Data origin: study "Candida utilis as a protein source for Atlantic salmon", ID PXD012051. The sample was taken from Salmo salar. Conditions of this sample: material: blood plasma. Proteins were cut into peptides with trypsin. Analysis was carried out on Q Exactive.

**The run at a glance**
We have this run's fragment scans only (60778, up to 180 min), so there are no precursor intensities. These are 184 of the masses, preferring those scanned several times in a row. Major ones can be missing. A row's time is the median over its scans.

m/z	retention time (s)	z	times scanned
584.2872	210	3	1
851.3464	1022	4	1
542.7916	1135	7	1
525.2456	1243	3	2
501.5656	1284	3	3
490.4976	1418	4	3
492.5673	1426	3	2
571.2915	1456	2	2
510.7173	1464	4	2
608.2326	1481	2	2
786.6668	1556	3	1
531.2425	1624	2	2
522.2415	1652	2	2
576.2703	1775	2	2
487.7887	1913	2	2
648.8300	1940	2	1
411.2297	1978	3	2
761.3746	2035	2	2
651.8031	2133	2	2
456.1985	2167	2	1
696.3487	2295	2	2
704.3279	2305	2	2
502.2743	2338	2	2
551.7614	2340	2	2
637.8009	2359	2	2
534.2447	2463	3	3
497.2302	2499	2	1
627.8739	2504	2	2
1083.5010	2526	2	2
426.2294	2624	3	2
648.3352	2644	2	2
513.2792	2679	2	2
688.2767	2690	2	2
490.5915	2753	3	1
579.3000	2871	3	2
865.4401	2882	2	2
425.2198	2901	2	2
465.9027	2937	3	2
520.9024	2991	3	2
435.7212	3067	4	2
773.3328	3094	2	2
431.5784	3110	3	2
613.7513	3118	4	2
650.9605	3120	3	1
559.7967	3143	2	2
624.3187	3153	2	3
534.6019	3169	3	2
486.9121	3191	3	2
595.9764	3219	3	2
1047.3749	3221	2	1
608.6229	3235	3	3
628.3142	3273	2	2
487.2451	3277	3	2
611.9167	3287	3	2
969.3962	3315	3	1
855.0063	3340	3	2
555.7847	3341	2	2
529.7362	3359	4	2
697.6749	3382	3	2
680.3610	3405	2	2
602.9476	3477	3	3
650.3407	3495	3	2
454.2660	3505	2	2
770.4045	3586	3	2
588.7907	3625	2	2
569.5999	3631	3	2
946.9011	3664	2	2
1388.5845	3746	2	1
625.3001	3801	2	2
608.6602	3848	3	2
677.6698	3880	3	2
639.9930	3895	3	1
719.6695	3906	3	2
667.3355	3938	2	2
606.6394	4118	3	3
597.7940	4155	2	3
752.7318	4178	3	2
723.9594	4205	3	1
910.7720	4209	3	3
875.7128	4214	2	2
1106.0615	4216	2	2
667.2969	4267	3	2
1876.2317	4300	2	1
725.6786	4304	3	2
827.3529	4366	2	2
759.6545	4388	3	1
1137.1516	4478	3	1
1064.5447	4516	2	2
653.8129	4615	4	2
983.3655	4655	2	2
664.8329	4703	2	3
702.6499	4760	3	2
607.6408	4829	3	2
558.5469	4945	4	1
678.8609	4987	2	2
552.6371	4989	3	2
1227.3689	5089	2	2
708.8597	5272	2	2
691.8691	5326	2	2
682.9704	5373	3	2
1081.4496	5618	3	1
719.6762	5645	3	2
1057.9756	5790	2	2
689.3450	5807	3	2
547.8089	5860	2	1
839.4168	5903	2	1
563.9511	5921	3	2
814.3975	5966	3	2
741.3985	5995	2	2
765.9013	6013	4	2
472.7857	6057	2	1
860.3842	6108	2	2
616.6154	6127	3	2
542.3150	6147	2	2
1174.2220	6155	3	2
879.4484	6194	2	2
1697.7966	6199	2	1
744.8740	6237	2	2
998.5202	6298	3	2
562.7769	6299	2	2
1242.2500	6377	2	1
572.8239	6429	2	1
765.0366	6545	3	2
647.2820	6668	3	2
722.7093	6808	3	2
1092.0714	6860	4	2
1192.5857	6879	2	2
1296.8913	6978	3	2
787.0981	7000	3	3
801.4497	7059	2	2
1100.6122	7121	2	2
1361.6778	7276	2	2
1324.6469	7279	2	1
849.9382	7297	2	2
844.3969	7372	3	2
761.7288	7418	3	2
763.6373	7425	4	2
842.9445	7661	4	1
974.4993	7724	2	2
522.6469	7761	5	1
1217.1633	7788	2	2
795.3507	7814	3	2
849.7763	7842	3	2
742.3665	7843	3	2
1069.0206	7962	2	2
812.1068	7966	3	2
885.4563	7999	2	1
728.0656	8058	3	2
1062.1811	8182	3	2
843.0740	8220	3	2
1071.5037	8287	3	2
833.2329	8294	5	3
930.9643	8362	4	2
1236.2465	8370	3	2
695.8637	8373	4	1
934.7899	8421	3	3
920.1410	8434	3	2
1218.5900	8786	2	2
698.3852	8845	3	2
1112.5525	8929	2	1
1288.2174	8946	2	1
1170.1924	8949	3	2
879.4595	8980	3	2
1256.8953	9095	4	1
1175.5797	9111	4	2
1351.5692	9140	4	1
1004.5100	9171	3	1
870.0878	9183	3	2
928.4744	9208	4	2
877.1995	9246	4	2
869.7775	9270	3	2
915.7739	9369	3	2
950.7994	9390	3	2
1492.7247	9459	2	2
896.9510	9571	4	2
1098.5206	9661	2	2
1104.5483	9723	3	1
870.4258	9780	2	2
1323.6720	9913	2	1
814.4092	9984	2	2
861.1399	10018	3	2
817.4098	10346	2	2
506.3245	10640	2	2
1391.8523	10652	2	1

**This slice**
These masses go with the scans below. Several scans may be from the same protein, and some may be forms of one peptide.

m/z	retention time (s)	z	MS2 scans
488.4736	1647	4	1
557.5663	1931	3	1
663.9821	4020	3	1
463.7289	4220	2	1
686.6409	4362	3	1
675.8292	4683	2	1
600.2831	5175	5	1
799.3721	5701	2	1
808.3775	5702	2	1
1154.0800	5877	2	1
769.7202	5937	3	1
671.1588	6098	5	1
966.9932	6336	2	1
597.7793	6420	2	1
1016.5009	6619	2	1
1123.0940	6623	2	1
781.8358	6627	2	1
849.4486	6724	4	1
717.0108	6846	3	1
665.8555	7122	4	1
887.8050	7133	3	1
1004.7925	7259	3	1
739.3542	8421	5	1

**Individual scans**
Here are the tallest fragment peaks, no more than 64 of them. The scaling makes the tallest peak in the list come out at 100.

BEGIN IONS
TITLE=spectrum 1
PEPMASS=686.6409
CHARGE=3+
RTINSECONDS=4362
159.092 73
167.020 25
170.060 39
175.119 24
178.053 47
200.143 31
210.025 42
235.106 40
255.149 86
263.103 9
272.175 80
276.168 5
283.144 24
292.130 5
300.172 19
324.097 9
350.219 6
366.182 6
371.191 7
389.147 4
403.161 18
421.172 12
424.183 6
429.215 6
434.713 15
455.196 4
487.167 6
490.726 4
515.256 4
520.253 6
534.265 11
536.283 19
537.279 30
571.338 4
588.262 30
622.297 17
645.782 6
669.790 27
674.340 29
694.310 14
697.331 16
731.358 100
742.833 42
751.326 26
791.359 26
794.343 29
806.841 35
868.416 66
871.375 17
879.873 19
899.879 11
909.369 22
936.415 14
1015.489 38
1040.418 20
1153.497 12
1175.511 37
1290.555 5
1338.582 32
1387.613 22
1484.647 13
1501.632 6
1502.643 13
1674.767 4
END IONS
Top hit: WLEQYYC[Carbamidomethyl]FHGHNFTR (confidence 0.99)
Protein: Hemopexin (hpxb, A0A1S3MVQ2)
Identified fragments:
175.12 → y1+
276.17 → y2+
537.28 → y4+
674.34 → y5+
731.36 → y6+
366.18 → y6++
868.42 → y7+
434.71 → y7++
1015.49 → y8+
1175.51 → y9+
588.26 → y9++
1338.58 → y10+
669.79 → y10++
1501.63 → y11+
751.33 → y11++
879.87 → y13++
936.42 → y14++
300.17 → b2+
429.22 → b3+
520.25 → y4-NH3+
806.84 → y12-NH3++
871.38 → y13-NH3++
272.18 → a2+
292.13 → int. QY
371.19 → int. LEQ
403.16 → int. EQY-H2O
421.17 → int. EQY
455.20 → int. QYY
487.17 → int. YYC[Carbamidomethyl]
159.09 → Imm-W

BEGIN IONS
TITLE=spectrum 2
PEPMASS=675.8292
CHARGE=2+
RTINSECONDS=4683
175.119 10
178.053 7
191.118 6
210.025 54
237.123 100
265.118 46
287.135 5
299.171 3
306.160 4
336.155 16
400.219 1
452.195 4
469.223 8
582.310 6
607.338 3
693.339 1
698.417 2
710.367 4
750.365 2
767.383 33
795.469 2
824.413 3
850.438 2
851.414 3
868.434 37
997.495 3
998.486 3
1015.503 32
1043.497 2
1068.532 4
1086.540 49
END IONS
Top hit: TYAFTGQIYMR (confidence 0.99)
Protein: Hemopexin (hpxb, A0A1S3MVQ2)
Identified fragments:
175.12 → y1+
306.16 → y2+
469.22 → y3+
582.31 → y4+
710.37 → y5+
767.38 → y6+
868.43 → y7+
1015.50 → y8+
1086.54 → y9+
265.12 → b2+
336.16 → b3+
452.20 → y3-NH3+
693.34 → y5-NH3+
750.37 → y6-NH3+
851.41 → y7-NH3+
997.50 → y8-H2O+
1068.53 → y9-H2O+
237.12 → a2+
287.14 → int. TGQ
299.17 → int. GQI
400.22 → int. TGQI

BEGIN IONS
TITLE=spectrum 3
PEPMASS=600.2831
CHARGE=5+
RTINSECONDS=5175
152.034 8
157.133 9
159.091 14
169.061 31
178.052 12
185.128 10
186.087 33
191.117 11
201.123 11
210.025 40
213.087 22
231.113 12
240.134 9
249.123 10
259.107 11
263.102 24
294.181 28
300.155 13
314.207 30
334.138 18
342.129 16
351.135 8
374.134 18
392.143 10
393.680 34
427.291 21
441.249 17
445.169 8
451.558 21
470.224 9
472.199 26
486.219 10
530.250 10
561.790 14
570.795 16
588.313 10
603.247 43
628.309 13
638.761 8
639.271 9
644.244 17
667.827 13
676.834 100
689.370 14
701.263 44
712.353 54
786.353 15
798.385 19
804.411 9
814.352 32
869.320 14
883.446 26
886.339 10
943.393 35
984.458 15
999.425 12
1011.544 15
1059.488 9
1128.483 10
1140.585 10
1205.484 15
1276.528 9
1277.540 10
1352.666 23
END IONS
Top hit: ANPDRC[Carbamidomethyl]DGIEFDAIAPDEKGHTFFFK (confidence 0.99)
Protein: Hemopexin (hpxb, A0A1S3MVQ2)
Identified fragments:
294.18 → y2+
441.25 → y3+
588.31 → y4+
689.37 → y5+
883.45 → y7+
1011.54 → y8+
1140.59 → y9+
570.80 → y9++
628.31 → y10++
1352.67 → y11+
676.83 → y11++
451.56 → y11+++
712.35 → y12++
804.41 → y14++
186.09 → b2+
886.34 → b8+
999.43 → b9+
1128.48 → b10+
561.79 → y9-H2O++
667.83 → y11-H2O++
169.06 → b2-NH3+
869.32 → b8-NH3+
814.35 → b15-H2O++
157.13 → int. AI-CO
185.13 → int. AI
213.09 → int. PD
231.11 → int. TF-H2O
249.12 → int. TF
263.10 → int. FD
300.16 → int. GIE
334.14 → int. FDA
342.13 → int. PDE
374.13 → int. EFD-H2O
392.14 → int. EFD
470.22 → int. PDEK
644.24 → int. PDRC[Carbamidomethyl]D
701.26 → int. PDRC[Carbamidomethyl]DG

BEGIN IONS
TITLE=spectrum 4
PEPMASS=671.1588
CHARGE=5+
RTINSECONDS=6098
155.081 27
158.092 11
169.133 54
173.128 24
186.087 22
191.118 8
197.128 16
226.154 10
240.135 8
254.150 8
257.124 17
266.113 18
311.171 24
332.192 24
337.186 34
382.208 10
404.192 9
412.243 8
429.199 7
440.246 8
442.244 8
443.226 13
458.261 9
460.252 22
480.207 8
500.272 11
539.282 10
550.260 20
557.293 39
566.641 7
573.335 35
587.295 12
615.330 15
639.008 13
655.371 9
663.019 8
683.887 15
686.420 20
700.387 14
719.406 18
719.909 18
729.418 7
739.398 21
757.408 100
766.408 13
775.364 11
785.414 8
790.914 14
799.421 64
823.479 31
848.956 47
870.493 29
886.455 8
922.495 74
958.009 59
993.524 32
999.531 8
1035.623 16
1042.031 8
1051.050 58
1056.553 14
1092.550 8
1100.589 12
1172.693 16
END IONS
Top hit: SLKEELGIEGPVNAAFVC[Carbamidomethyl]AGHHIVHIIQGQK (confidence 0.99)
Protein: Hemopexin (hpxb, A0A1S3MVQ2)
Identified fragments:
332.19 → y3+
460.25 → y4+
573.34 → y5+
686.42 → y6+
823.48 → y7+
412.24 → y7++
1035.62 → y9+
1172.69 → y10+
655.37 → y11++
683.89 → y12++
719.41 → y13++
799.42 → y14++
848.96 → y15++
922.50 → y16++
615.33 → y16+++
958.01 → y17++
639.01 → y17+++
993.52 → y18++
458.26 → b4+
700.39 → b6+
757.41 → b7+
870.49 → b8+
999.53 → b9+
500.27 → b9++
1056.55 → b10+
442.24 → y4-H2O+
443.23 → y4-NH3+
790.91 → y14-NH3++
1042.03 → y19-NH3++
440.25 → b4-H2O+
739.40 → b7-H2O+
173.13 → a2+
729.42 → a7+
155.08 → int. GP
158.09 → int. NA-CO
169.13 → int. PV-CO
186.09 → int. NA
197.13 → int. PV
254.15 → int. GPV
257.12 → int. NAA
311.17 → int. PVN
382.21 → int. PVNA
404.19 → int. NAAF
429.20 → int. EELG
719.91 → y13++ iso1

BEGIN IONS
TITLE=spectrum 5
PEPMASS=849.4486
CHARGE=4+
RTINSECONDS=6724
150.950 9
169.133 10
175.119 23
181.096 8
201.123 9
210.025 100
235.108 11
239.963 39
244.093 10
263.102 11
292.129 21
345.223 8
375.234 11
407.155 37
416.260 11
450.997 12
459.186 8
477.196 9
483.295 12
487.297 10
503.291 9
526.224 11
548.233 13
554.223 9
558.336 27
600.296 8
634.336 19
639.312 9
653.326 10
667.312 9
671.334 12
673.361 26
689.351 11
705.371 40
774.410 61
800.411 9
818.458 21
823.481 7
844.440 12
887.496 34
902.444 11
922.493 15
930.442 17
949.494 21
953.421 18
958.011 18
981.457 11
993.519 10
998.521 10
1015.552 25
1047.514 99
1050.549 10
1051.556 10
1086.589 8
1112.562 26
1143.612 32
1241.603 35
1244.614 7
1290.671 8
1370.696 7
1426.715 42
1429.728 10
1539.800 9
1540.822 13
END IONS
Top hit: SLK[Carbamyl]EELGIEGPVNAAFVC[Carbamidomethyl]AGHHIVHIIQGQK (confidence 0.30); or [Carbamyl]-SLKEELGIEGPVNAAFVC[Carbamidomethyl]AGHHIVHIIQGQK (confidence 0.10)
Too few site-determining ions to place the modification firmly.
Protein: Hemopexin (hpxb, A0A1S3MVQ2), if the peptide is right
Identified fragments, taking the likeliest candidate:
823.48 → y7+
922.49 → y16++
958.01 → y17++
993.52 → y18++
1050.55 → y19++
201.12 → b2+
800.41 → b7+
705.37 → b13++
949.49 → y17-NH3++

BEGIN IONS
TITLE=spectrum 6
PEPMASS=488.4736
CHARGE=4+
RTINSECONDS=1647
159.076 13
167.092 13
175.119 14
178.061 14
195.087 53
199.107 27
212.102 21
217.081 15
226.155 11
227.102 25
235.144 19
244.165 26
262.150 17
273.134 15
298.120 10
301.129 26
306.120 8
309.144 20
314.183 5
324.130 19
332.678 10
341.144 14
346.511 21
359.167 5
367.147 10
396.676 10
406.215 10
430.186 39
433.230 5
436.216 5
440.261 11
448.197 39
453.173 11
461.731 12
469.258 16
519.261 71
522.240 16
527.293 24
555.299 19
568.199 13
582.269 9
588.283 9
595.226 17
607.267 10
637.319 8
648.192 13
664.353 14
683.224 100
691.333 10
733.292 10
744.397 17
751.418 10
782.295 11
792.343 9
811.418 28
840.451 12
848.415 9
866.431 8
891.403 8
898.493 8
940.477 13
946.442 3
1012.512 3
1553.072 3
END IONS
Top hit: HYFM[Oxidation]SC[Carbamidomethyl]PNFGHGGKAPK (confidence 0.99)
Protein: Hemopexin (hpxb, A0A1S3MVQ2)
Identified fragments:
244.17 → y2+
751.42 → y8+
898.49 → y9+
555.30 → y11++
301.13 → b2+
448.20 → b3+
595.23 → b4+
298.12 → b4++
226.16 → y2-H2O+
430.19 → b3-H2O+
273.13 → a2+

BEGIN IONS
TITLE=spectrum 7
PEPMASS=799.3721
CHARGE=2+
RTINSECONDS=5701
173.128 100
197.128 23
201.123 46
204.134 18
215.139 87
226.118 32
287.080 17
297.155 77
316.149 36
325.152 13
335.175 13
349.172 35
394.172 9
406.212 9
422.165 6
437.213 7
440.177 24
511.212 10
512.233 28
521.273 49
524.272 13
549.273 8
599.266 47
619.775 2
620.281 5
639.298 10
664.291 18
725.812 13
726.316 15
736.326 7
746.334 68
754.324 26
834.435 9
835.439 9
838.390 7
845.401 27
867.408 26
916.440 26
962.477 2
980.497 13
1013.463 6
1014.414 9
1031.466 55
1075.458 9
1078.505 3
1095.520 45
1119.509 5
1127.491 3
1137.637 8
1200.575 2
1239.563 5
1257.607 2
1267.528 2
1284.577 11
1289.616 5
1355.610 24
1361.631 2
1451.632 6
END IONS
Top hit: ELAN[Ammonia-loss]GVDAVFSYSDK (confidence 0.70)
Protein: Hemopexin (hpxb, A0A1S3MVQ2), if the peptide is right
Identified fragments:
349.17 → y3+
512.23 → y4+
599.27 → y5+
746.33 → y6+
845.40 → y7+
916.44 → y8+
1031.47 → y9+
1284.58 → y12+
1355.61 → y13+
1451.63 → b14+
1013.46 → y9-H2O+
664.29 → b7-H2O+
215.14 → a2+
325.15 → int. AN[Ammonia-loss]GV

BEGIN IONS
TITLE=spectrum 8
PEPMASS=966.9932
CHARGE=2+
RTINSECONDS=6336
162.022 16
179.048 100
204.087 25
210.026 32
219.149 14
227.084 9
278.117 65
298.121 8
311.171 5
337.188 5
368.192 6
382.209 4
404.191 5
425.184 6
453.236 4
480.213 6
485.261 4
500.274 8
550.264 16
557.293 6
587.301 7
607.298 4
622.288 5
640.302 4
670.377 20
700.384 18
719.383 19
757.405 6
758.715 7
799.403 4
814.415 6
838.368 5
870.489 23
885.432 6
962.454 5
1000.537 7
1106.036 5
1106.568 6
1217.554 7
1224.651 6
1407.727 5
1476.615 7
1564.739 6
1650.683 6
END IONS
Compared with scan 4, the neutral mass is about 1418.79 Da lighter. Recurring here: that scan's b6+, b7+, b8+ and b9++.
Top hit: SLKEELGIEGPVNAAFVC[Carbamidomethyl] (confidence 0.99)
Protein: Hemopexin (hpxb, A0A1S3MVQ2)
Identified fragments:
179.05 → y1+
278.12 → y2+
425.18 → y3+
587.30 → b5+
700.38 → b6+
757.41 → b7+
870.49 → b8+
500.27 → b9++
719.38 → b14++
311.17 → int. PVN
368.19 → int. GPVN
382.21 → int. PVNA
404.19 → int. NAAF

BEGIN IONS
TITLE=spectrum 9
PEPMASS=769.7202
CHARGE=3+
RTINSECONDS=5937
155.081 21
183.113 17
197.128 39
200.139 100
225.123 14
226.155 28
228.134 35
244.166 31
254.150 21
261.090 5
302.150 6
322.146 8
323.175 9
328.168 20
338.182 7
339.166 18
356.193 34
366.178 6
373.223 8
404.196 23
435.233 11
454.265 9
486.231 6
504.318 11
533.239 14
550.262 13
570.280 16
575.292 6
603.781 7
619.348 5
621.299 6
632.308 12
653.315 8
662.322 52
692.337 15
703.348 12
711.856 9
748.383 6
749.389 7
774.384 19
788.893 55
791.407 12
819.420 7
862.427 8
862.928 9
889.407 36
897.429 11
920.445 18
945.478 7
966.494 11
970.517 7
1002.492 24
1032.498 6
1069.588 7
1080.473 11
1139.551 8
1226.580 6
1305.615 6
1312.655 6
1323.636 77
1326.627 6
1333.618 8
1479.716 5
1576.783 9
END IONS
Top hit: NIQLDFPGVPSHLDAAVEC[Carbamidomethyl]PK (confidence 0.99)
Protein: Hemopexin (hpxb, A0A1S3MVQ2)
Identified fragments:
244.17 → y2+
404.20 → y3+
533.24 → y4+
632.31 → y5+
703.35 → y6+
774.38 → y7+
889.41 → y8+
1002.49 → y9+
1139.55 → y10+
570.28 → y10++
1226.58 → y11+
1323.64 → y12+
662.32 → y12++
711.86 → y13++
1479.72 → y14+
1576.78 → y15+
788.89 → y15++
862.43 → y16++
228.13 → b2+
356.19 → b3+
1032.50 → b19++
226.16 → y2-H2O+
1305.62 → y12-H2O+
653.32 → y12-H2O++
338.18 → b3-H2O+
339.17 → b3-NH3+
200.14 → a2+
155.08 → int. PG
197.13 → int. VP
254.15 → int. PGV
302.15 → int. FPG
366.18 → int. HLD
435.23 → int. PSHL
550.26 → int. PSHLD
575.29 → int. PGVPSH
621.30 → int. PSHLDA
862.93 → y16++ iso1

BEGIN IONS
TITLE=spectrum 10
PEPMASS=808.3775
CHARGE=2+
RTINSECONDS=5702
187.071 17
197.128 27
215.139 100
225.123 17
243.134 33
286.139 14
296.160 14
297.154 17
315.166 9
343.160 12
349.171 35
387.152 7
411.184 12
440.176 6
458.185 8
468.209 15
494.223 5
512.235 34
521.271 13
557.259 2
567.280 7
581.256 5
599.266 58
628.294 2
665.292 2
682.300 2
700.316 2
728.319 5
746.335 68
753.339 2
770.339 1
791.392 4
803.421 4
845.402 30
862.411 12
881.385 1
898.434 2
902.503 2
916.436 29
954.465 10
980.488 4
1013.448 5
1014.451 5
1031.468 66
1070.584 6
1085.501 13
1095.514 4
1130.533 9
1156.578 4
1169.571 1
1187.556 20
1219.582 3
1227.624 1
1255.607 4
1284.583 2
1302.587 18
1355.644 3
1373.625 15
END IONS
Top hit: ELAN[Deamidated]GVDAVFSYSDK (confidence 0.99)
Protein: Hemopexin (hpxb, A0A1S3MVQ2)
Identified fragments:
349.17 → y3+
512.24 → y4+
599.27 → y5+
746.34 → y6+
845.40 → y7+
916.44 → y8+
1031.47 → y9+
1130.53 → y10+
1187.56 → y11+
1302.59 → y12+
1373.63 → y13+
243.13 → b2+
700.32 → b7+
494.22 → y4-H2O+
581.26 → y5-H2O+
728.32 → y6-H2O+
898.43 → y8-H2O+
1013.45 → y9-H2O+
557.26 → y10-NH3++
1284.58 → y12-H2O+
225.12 → b2-H2O+
296.16 → b3-H2O+
411.18 → b4-H2O+
468.21 → b5-H2O+
567.28 → b6-H2O+
682.30 → b7-H2O+
753.34 → b8-H2O+
215.14 → a2+
187.07 → int. AN[Deamidated]
286.14 → int. VDA
343.16 → int. AN[Deamidated]GV
387.15 → int. N[Deamidated]GVD
1014.45 → y9-H2O+ iso1

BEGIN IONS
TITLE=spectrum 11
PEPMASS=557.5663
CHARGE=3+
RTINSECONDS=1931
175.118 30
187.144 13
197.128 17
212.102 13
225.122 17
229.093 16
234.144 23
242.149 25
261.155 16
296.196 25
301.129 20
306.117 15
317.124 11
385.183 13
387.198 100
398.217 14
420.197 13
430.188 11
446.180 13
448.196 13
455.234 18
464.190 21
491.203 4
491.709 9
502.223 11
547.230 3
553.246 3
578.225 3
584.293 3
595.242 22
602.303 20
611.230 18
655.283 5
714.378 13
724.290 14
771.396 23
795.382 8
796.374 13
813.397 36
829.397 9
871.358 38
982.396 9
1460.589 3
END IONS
Top hit: H[Oxidation]YFM[Oxidation]SC[Carbamidomethyl]PNFGHGGK (confidence 0.70)
Protein: Hemopexin (hpxb, A0A1S3MVQ2), if the peptide is right
Identified fragments:
261.16 → y3+
398.22 → y4+
455.23 → y5+
602.30 → y6+
813.40 → y8+
317.12 → b2+
464.19 → b3+
611.23 → b4+
306.12 → b4++
796.37 → y8-NH3+
595.24 → y11-H2O++
446.18 → b3-H2O+
547.23 → b4-CH4SO+
553.25 → int. PNFGH

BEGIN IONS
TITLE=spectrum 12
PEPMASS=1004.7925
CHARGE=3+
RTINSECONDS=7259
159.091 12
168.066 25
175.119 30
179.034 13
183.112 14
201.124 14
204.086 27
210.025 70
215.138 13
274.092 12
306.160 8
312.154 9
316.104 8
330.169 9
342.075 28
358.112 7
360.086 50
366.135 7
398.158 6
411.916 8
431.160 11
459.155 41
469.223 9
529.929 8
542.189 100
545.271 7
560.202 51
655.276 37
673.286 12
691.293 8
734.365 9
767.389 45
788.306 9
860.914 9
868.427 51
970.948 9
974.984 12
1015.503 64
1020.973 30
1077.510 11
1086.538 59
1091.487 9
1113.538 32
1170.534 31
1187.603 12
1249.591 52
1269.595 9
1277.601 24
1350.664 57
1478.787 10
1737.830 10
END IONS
Compared with scan 2, this peptide measures about 1661.71 Da heavier. Recurring here: that scan's y1+, y2+, y3+, y6+, y7+, y8+ and y9+.
Top hit: C[Pyro-carbamidomethyl]SEVTLDAITSDDSGKTYAFTGQIYMR (confidence 0.70)
Protein: Hemopexin (hpxb, A0A1S3MVQ2), if the peptide is right
Identified fragments:
175.12 → y1+
306.16 → y2+
469.22 → y3+
767.39 → y6+
868.43 → y7+
1015.50 → y8+
1086.54 → y9+
1249.59 → y10+
1350.66 → y11+
1737.83 → y15+
1020.97 → y18++
1077.51 → y19++
1170.53 → y21++
1277.60 → y23++
360.09 → b3+
459.16 → b4+
560.20 → b5+
673.29 → b6+
788.31 → b7+
860.91 → y15-NH3++
342.08 → b3-H2O+
542.19 → b5-H2O+
655.28 → b6-H2O+
431.16 → a4+
183.11 → int. VT-H2O
201.12 → int. VT
215.14 → int. TL
312.15 → int. EVT-H2O
330.17 → int. EVT

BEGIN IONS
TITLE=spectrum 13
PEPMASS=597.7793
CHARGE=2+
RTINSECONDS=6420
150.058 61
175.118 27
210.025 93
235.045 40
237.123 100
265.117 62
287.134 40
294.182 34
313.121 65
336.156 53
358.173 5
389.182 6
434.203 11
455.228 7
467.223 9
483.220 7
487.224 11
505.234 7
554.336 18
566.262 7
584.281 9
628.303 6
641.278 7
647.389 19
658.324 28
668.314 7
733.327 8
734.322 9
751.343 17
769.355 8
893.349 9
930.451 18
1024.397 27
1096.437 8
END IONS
Compared with scan 2, the neutral mass is about 156.10 Da lighter. The peaks in common include that scan's b2+ and b3+. Shifted by that mass: that scan's y2+ to 150.06 (y1+ here), y3+ to 313.12 (y2+ here), y9+ to 930.45 (y8+ here).
Top hit: TYAFTGQIYM (confidence 0.99)
Protein: Hemopexin (hpxb, A0A1S3MVQ2)
Identified fragments:
150.06 → y1+
313.12 → y2+
930.45 → y8+
265.12 → b2+
336.16 → b3+
483.22 → b4+
584.28 → b5+
769.36 → b7+
566.26 → b5-H2O+
751.34 → b7-H2O+
237.12 → a2+
455.23 → a4+
287.13 → int. TGQ
434.20 → int. FTGQ

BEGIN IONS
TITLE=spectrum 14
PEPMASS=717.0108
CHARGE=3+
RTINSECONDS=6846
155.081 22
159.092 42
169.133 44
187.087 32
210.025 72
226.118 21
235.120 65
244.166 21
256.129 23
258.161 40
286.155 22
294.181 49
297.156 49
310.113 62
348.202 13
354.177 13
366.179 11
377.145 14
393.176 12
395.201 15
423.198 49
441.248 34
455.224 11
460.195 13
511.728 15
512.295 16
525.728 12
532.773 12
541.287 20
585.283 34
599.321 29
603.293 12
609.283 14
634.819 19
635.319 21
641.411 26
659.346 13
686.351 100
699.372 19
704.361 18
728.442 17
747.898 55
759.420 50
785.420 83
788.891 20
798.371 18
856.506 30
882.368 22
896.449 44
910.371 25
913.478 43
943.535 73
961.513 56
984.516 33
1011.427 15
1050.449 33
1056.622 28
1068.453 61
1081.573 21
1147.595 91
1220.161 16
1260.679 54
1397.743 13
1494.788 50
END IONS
Top hit: GDHLWN[Ammonia-loss]GFTGPAQVSSAFFK (confidence 0.70)
Protein: Hemopexin (hpxb, A0A1S3MVQ2), if the peptide is right
Identified fragments:
294.18 → y2+
441.25 → y3+
512.30 → y4+
599.32 → y5+
686.35 → y6+
785.42 → y7+
913.48 → y8+
984.52 → y9+
1081.57 → y10+
541.29 → y10++
310.11 → b3+
423.20 → b4+
609.28 → b5+
910.37 → b8+
1011.43 → b9+
1068.45 → b10+
896.45 → y8-NH3+
532.77 → y10-NH3++
1050.45 → b10-H2O+
525.73 → b10-H2O++
395.20 → a4+
226.12 → int. GPA
256.13 → int. TGP
297.16 → int. PAQ
354.18 → int. GPAQ
366.18 → int. DHL
393.18 → int. SSAF
159.09 → Imm-W

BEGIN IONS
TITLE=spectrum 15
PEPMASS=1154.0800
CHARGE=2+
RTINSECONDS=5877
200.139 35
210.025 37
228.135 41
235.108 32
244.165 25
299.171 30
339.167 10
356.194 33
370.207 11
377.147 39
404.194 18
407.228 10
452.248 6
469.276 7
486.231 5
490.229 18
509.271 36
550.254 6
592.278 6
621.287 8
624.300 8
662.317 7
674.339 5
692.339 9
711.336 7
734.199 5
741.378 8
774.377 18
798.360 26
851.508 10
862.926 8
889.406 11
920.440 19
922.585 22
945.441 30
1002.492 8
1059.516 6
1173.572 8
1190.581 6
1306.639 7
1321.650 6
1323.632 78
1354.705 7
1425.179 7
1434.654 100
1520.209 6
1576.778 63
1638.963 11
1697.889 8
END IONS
The same neutral mass as scan 9, at another charge. The peaks in common include scan 9's y2+, y3+, y7+, y8+, y9+, y12+, y12++ and y15+.
Top hit: NIQLDFPGVPSHLDAAVEC[Carbamidomethyl]PK (confidence 0.99)
Protein: Hemopexin (hpxb, A0A1S3MVQ2)
Identified fragments:
244.17 → y2+
404.19 → y3+
774.38 → y7+
889.41 → y8+
1002.49 → y9+
1323.63 → y12+
662.32 → y12++
1576.78 → y15+
228.14 → b2+
356.19 → b3+
469.28 → b4+
339.17 → b3-NH3+
452.25 → b4-NH3+
200.14 → a2+

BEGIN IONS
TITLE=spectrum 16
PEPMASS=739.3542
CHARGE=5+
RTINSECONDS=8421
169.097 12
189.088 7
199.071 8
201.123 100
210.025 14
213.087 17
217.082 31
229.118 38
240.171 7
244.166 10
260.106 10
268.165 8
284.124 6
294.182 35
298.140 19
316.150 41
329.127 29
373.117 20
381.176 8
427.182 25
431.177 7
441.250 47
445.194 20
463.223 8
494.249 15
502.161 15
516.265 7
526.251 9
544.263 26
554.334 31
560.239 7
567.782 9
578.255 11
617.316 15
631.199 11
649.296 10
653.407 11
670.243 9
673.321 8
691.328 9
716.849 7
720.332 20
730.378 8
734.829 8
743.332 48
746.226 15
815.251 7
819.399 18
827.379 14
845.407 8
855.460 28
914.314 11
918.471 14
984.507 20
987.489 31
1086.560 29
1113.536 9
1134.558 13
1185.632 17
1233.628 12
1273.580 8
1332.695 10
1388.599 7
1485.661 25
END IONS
Top hit: N[Deamidated]IQLDFPGVPSHLDAAVEC[Carbamidomethyl]PKGEC[Carbamidomethyl]NSDSVLFFK via the M+1 peak (confidence 0.45); or NIQLDFPGVPSHLDAAVEC[Carbamidomethyl]PKGEC[Carbamidomethyl]N[Deamidated]SDSVLFFK via the M+1 peak (confidence 0.10)
Protein: Hemopexin (hpxb, A0A1S3MVQ2), if the peptide is right
Identified fragments, taking the likeliest candidate:
294.18 → y2+
441.25 → y3+
554.33 → y4+
653.41 → y5+
855.46 → y7+
229.12 → b2+
201.12 → a2+

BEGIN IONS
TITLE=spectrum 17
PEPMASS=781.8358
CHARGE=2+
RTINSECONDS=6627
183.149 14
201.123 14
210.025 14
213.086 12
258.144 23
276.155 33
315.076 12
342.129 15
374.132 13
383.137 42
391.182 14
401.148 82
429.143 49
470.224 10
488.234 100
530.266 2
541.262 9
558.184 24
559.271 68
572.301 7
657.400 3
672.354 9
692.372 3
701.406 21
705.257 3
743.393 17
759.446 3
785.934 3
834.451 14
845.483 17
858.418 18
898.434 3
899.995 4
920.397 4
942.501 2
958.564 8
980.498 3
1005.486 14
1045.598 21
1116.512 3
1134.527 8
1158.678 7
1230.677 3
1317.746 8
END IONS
Top hit: C[Pyro-carbamidomethyl]DGIEFDAIAPDEK (confidence 0.70)
Protein: Hemopexin (hpxb, A0A1S3MVQ2), if the peptide is right
Identified fragments:
276.16 → y2+
391.18 → y3+
488.23 → y4+
559.27 → y5+
672.35 → y6+
743.39 → y7+
858.42 → y8+
1005.49 → y9+
1134.53 → y10+
429.14 → b4+
558.18 → b5+
705.26 → b6+
258.14 → y2-H2O+
470.22 → y4-H2O+
541.26 → y5-H2O+
1116.51 → y10-H2O+
401.15 → a4+
213.09 → int. PD
342.13 → int. PDE

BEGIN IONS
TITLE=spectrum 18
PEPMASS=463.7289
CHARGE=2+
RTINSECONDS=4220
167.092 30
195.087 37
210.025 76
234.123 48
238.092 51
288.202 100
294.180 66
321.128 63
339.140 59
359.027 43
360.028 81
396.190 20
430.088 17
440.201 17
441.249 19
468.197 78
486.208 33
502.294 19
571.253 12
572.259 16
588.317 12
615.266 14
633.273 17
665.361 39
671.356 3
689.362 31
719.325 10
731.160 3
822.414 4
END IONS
Relative to scan 3, this peptide measures about 2070.94 Da lighter. Shared peaks include that scan's y2+, y3+, y4+ and y5+.
Top hit: [Carbamyl]-GHTFFFK (confidence 0.90)
Protein: Hemopexin (hpxb, A0A1S3MVQ2)
Identified fragments:
294.18 → y2+
441.25 → y3+
588.32 → y4+
689.36 → y5+
238.09 → b2+
339.14 → b3+
486.21 → b4+
633.27 → b5+
671.36 → y5-H2O+
321.13 → b3-H2O+
468.20 → b4-H2O+
615.27 → b5-H2O+
396.19 → int. TFF

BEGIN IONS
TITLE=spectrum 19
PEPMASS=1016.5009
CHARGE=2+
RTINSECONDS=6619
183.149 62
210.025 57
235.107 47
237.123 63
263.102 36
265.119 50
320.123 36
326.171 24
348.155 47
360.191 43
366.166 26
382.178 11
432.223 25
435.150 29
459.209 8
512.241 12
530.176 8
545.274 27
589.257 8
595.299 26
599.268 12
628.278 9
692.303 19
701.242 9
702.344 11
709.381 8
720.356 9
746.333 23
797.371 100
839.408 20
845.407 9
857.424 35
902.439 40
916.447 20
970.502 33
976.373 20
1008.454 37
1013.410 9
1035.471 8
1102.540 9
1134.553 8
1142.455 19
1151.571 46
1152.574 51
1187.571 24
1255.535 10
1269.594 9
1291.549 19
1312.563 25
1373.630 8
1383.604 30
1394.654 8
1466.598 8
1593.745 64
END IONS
Top hit: TWKELANGVDAVFSYSDK via the M+2 peak (confidence 0.75); or TWKELAN[Deamidated]GVDAVFSYSDK via the M+1 peak (confidence 0.10)
A deamidated peptide is hard to tell from a heavier isotope of the unmodified one.
Protein: Hemopexin (hpxb, A0A1S3MVQ2)
Identified fragments, taking the likeliest candidate:
512.24 → y4+
599.27 → y5+
746.33 → y6+
845.41 → y7+
916.45 → y8+
1187.57 → y11+
545.27 → b4+

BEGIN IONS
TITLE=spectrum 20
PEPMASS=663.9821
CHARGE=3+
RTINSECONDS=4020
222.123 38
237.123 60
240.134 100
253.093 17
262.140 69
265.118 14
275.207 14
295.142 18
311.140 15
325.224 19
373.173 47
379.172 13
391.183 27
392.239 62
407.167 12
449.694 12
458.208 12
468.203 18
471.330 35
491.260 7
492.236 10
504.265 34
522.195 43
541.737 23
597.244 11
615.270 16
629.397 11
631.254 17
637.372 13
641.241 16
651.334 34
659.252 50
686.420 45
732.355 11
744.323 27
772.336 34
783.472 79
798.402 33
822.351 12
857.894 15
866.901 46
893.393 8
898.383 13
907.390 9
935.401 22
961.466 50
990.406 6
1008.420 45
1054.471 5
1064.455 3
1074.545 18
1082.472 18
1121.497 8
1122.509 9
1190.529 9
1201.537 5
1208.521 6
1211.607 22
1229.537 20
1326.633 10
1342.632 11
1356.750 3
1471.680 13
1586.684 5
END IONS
Top hit: EKPGDHDHIYFFLEDK (confidence 0.99)
Protein: Hemopexin (hpxb, A0A1S3MVQ2)
Identified fragments:
262.14 → y2+
391.18 → y3+
504.27 → y4+
651.33 → y5+
798.40 → y6+
961.47 → y7+
1074.55 → y8+
1211.61 → y9+
1326.63 → y10+
732.36 → y11++
866.90 → y14++
373.17 → y3-H2O+
857.89 → y14-H2O++
240.13 → b2-H2O+
898.38 → b8-H2O+
449.69 → b8-H2O++
407.17 → int. PGDH
458.21 → int. YFF
522.20 → int. PGDHD
659.25 → int. PGDHDH

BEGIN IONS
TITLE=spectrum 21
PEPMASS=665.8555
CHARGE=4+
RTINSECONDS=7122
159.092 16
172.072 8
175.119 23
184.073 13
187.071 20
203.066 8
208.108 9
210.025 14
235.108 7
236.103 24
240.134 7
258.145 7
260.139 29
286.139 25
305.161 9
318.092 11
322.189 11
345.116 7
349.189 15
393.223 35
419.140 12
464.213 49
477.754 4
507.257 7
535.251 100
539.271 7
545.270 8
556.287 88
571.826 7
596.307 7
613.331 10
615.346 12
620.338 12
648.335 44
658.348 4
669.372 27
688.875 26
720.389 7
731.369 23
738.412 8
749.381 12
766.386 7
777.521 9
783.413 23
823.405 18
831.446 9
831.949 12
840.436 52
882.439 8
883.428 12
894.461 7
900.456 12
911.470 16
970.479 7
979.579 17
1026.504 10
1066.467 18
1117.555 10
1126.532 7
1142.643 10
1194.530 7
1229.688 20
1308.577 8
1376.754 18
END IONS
Top hit: TWKELANGVDAVFSYSDKIYIIK (confidence 0.90)
Protein: Hemopexin (hpxb, A0A1S3MVQ2)
Identified fragments:
777.52 → y6+
979.58 → y8+
1142.64 → y9+
571.83 → y9++
1229.69 → y10+
615.35 → y10++
1376.75 → y11+
688.88 → y11++
738.41 → y12++
831.45 → y14++
545.27 → b4+
658.35 → b5+
900.46 → b8+
882.44 → b8-H2O+
883.43 → b8-NH3+
260.14 → a2+
286.14 → int. VDA
159.09 → Imm-W
831.95 → y14++ iso1

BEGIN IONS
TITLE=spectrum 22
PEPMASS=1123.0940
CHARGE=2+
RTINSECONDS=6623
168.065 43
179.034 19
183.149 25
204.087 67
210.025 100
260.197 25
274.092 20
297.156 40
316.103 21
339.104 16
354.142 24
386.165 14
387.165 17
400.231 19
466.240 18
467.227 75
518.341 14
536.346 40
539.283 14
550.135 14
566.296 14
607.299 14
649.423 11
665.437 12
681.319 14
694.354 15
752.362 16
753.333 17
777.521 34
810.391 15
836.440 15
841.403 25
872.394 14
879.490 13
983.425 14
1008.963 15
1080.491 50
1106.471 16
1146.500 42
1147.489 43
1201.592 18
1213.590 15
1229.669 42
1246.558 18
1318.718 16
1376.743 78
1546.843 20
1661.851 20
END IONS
Compared with scan 21, the neutral mass is about 415.22 Da lighter. Shared peaks include scan 21's y6+, y10+ and y11+.
Top hit: ELANGVDAVFSYSDKIYIIK (confidence 0.90)
Protein: Hemopexin (hpxb, A0A1S3MVQ2)
Identified fragments:
260.20 → y2+
536.35 → y4+
649.42 → y5+
777.52 → y6+
1229.67 → y10+
1376.74 → y11+
1546.84 → y13+
1661.85 → y14+
467.23 → b5-H2O+
566.30 → b6-H2O+
681.32 → b7-H2O+
752.36 → b8-H2O+
753.33 → b8-NH3+
386.17 → int. NGVD

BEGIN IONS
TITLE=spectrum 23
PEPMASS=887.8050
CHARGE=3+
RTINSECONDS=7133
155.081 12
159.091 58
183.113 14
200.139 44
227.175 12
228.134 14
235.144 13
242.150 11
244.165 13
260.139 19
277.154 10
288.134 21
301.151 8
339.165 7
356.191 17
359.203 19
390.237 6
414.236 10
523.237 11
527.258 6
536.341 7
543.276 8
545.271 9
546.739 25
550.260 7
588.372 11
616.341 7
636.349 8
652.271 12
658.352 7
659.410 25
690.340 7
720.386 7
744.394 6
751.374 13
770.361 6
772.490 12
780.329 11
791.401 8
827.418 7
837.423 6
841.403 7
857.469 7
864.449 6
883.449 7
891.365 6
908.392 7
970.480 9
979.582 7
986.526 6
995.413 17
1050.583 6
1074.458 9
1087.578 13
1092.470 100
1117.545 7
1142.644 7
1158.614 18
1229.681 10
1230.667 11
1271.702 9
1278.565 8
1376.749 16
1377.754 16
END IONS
Top hit: TWKELANGVDAVFSYSDKIYIIK via the M+1 peak (confidence 0.85); or TWKELAN[Deamidated]GVDAVFSYSDKIYIIK (confidence 0.05)
A deamidated peptide is hard to tell from a heavier isotope of the unmodified one.
Protein: Hemopexin (hpxb, A0A1S3MVQ2)
Identified fragments, taking the likeliest candidate:
536.34 → y4+
979.58 → y8+
1142.64 → y9+
1229.68 → y10+
1376.75 → y11+
288.13 → b2+
545.27 → b4+
658.35 → b5+
841.40 → b15++
527.26 → b4-H2O+
356.19 → b6-H2O++
751.37 → b14-NH3++
260.14 → a2+
390.24 → int. IYI
159.09 → Imm-W
1377.75 → y11+ iso1

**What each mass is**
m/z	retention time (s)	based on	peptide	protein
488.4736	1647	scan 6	HYFM[Oxidation]SC[Carbamidomethyl]PNFGHGGKAPK	hpxb
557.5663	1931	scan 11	H[Oxidation]YFM[Oxidation]SC[Carbamidomethyl]PNFGHGGK (uncertain)	hpxb, if the peptide is right
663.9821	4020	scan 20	EKPGDHDHIYFFLEDK	hpxb
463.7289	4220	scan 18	[Carbamyl]-GHTFFFK	hpxb
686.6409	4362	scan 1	WLEQYYC[Carbamidomethyl]FHGHNFTR	hpxb
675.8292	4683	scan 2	TYAFTGQIYMR	hpxb
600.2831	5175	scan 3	ANPDRC[Carbamidomethyl]DGIEFDAIAPDEKGHTFFFK	hpxb
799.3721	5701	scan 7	ELAN[Ammonia-loss]GVDAVFSYSDK (uncertain)	hpxb, if the peptide is right
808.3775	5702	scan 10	ELAN[Deamidated]GVDAVFSYSDK	hpxb
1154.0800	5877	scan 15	NIQLDFPGVPSHLDAAVEC[Carbamidomethyl]PK	hpxb
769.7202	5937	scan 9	NIQLDFPGVPSHLDAAVEC[Carbamidomethyl]PK	hpxb
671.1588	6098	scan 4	SLKEELGIEGPVNAAFVC[Carbamidomethyl]AGHHIVHIIQGQK	hpxb
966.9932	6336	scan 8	SLKEELGIEGPVNAAFVC[Carbamidomethyl]	hpxb
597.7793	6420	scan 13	TYAFTGQIYM	hpxb
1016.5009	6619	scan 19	TWKELANGVDAVFSYSDK via the M+2 peak (uncertain)	hpxb
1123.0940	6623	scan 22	ELANGVDAVFSYSDKIYIIK	hpxb
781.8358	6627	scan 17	C[Pyro-carbamidomethyl]DGIEFDAIAPDEK (uncertain)	hpxb, if the peptide is right
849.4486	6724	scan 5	SLK[Carbamyl]EELGIEGPVNAAFVC[Carbamidomethyl]AGHHIVHIIQGQK (only a guess)	hpxb, if the peptide is right
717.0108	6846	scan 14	GDHLWN[Ammonia-loss]GFTGPAQVSSAFFK (uncertain)	hpxb, if the peptide is right
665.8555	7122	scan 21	TWKELANGVDAVFSYSDKIYIIK	hpxb
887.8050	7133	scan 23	TWKELANGVDAVFSYSDKIYIIK via the M+1 peak	hpxb
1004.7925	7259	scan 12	C[Pyro-carbamidomethyl]SEVTLDAITSDDSGKTYAFTGQIYMR (uncertain)	hpxb, if the peptide is right
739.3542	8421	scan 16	N[Deamidated]IQLDFPGVPSHLDAAVEC[Carbamidomethyl]PKGEC[Carbamidomethyl]NSDSVLFFK via the M+1 peak (only a guess)	hpxb, if the peptide is right

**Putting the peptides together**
- Scans 1, 2, 3, 4, 6, 8, 9, 10, 13, 15, 18, 19, 20, 21, 22 and 23: 14 peptides of Hemopexin (hpxb, A0A1S3MVQ2). These scans cover residues 43-68, 109-124, 140-160, 203-217, 235-251, 268-278, 294-316 and 338-368 of its 440 residues. Scans 5, 7, 11, 12, 14, 16 and 17 may belong here too.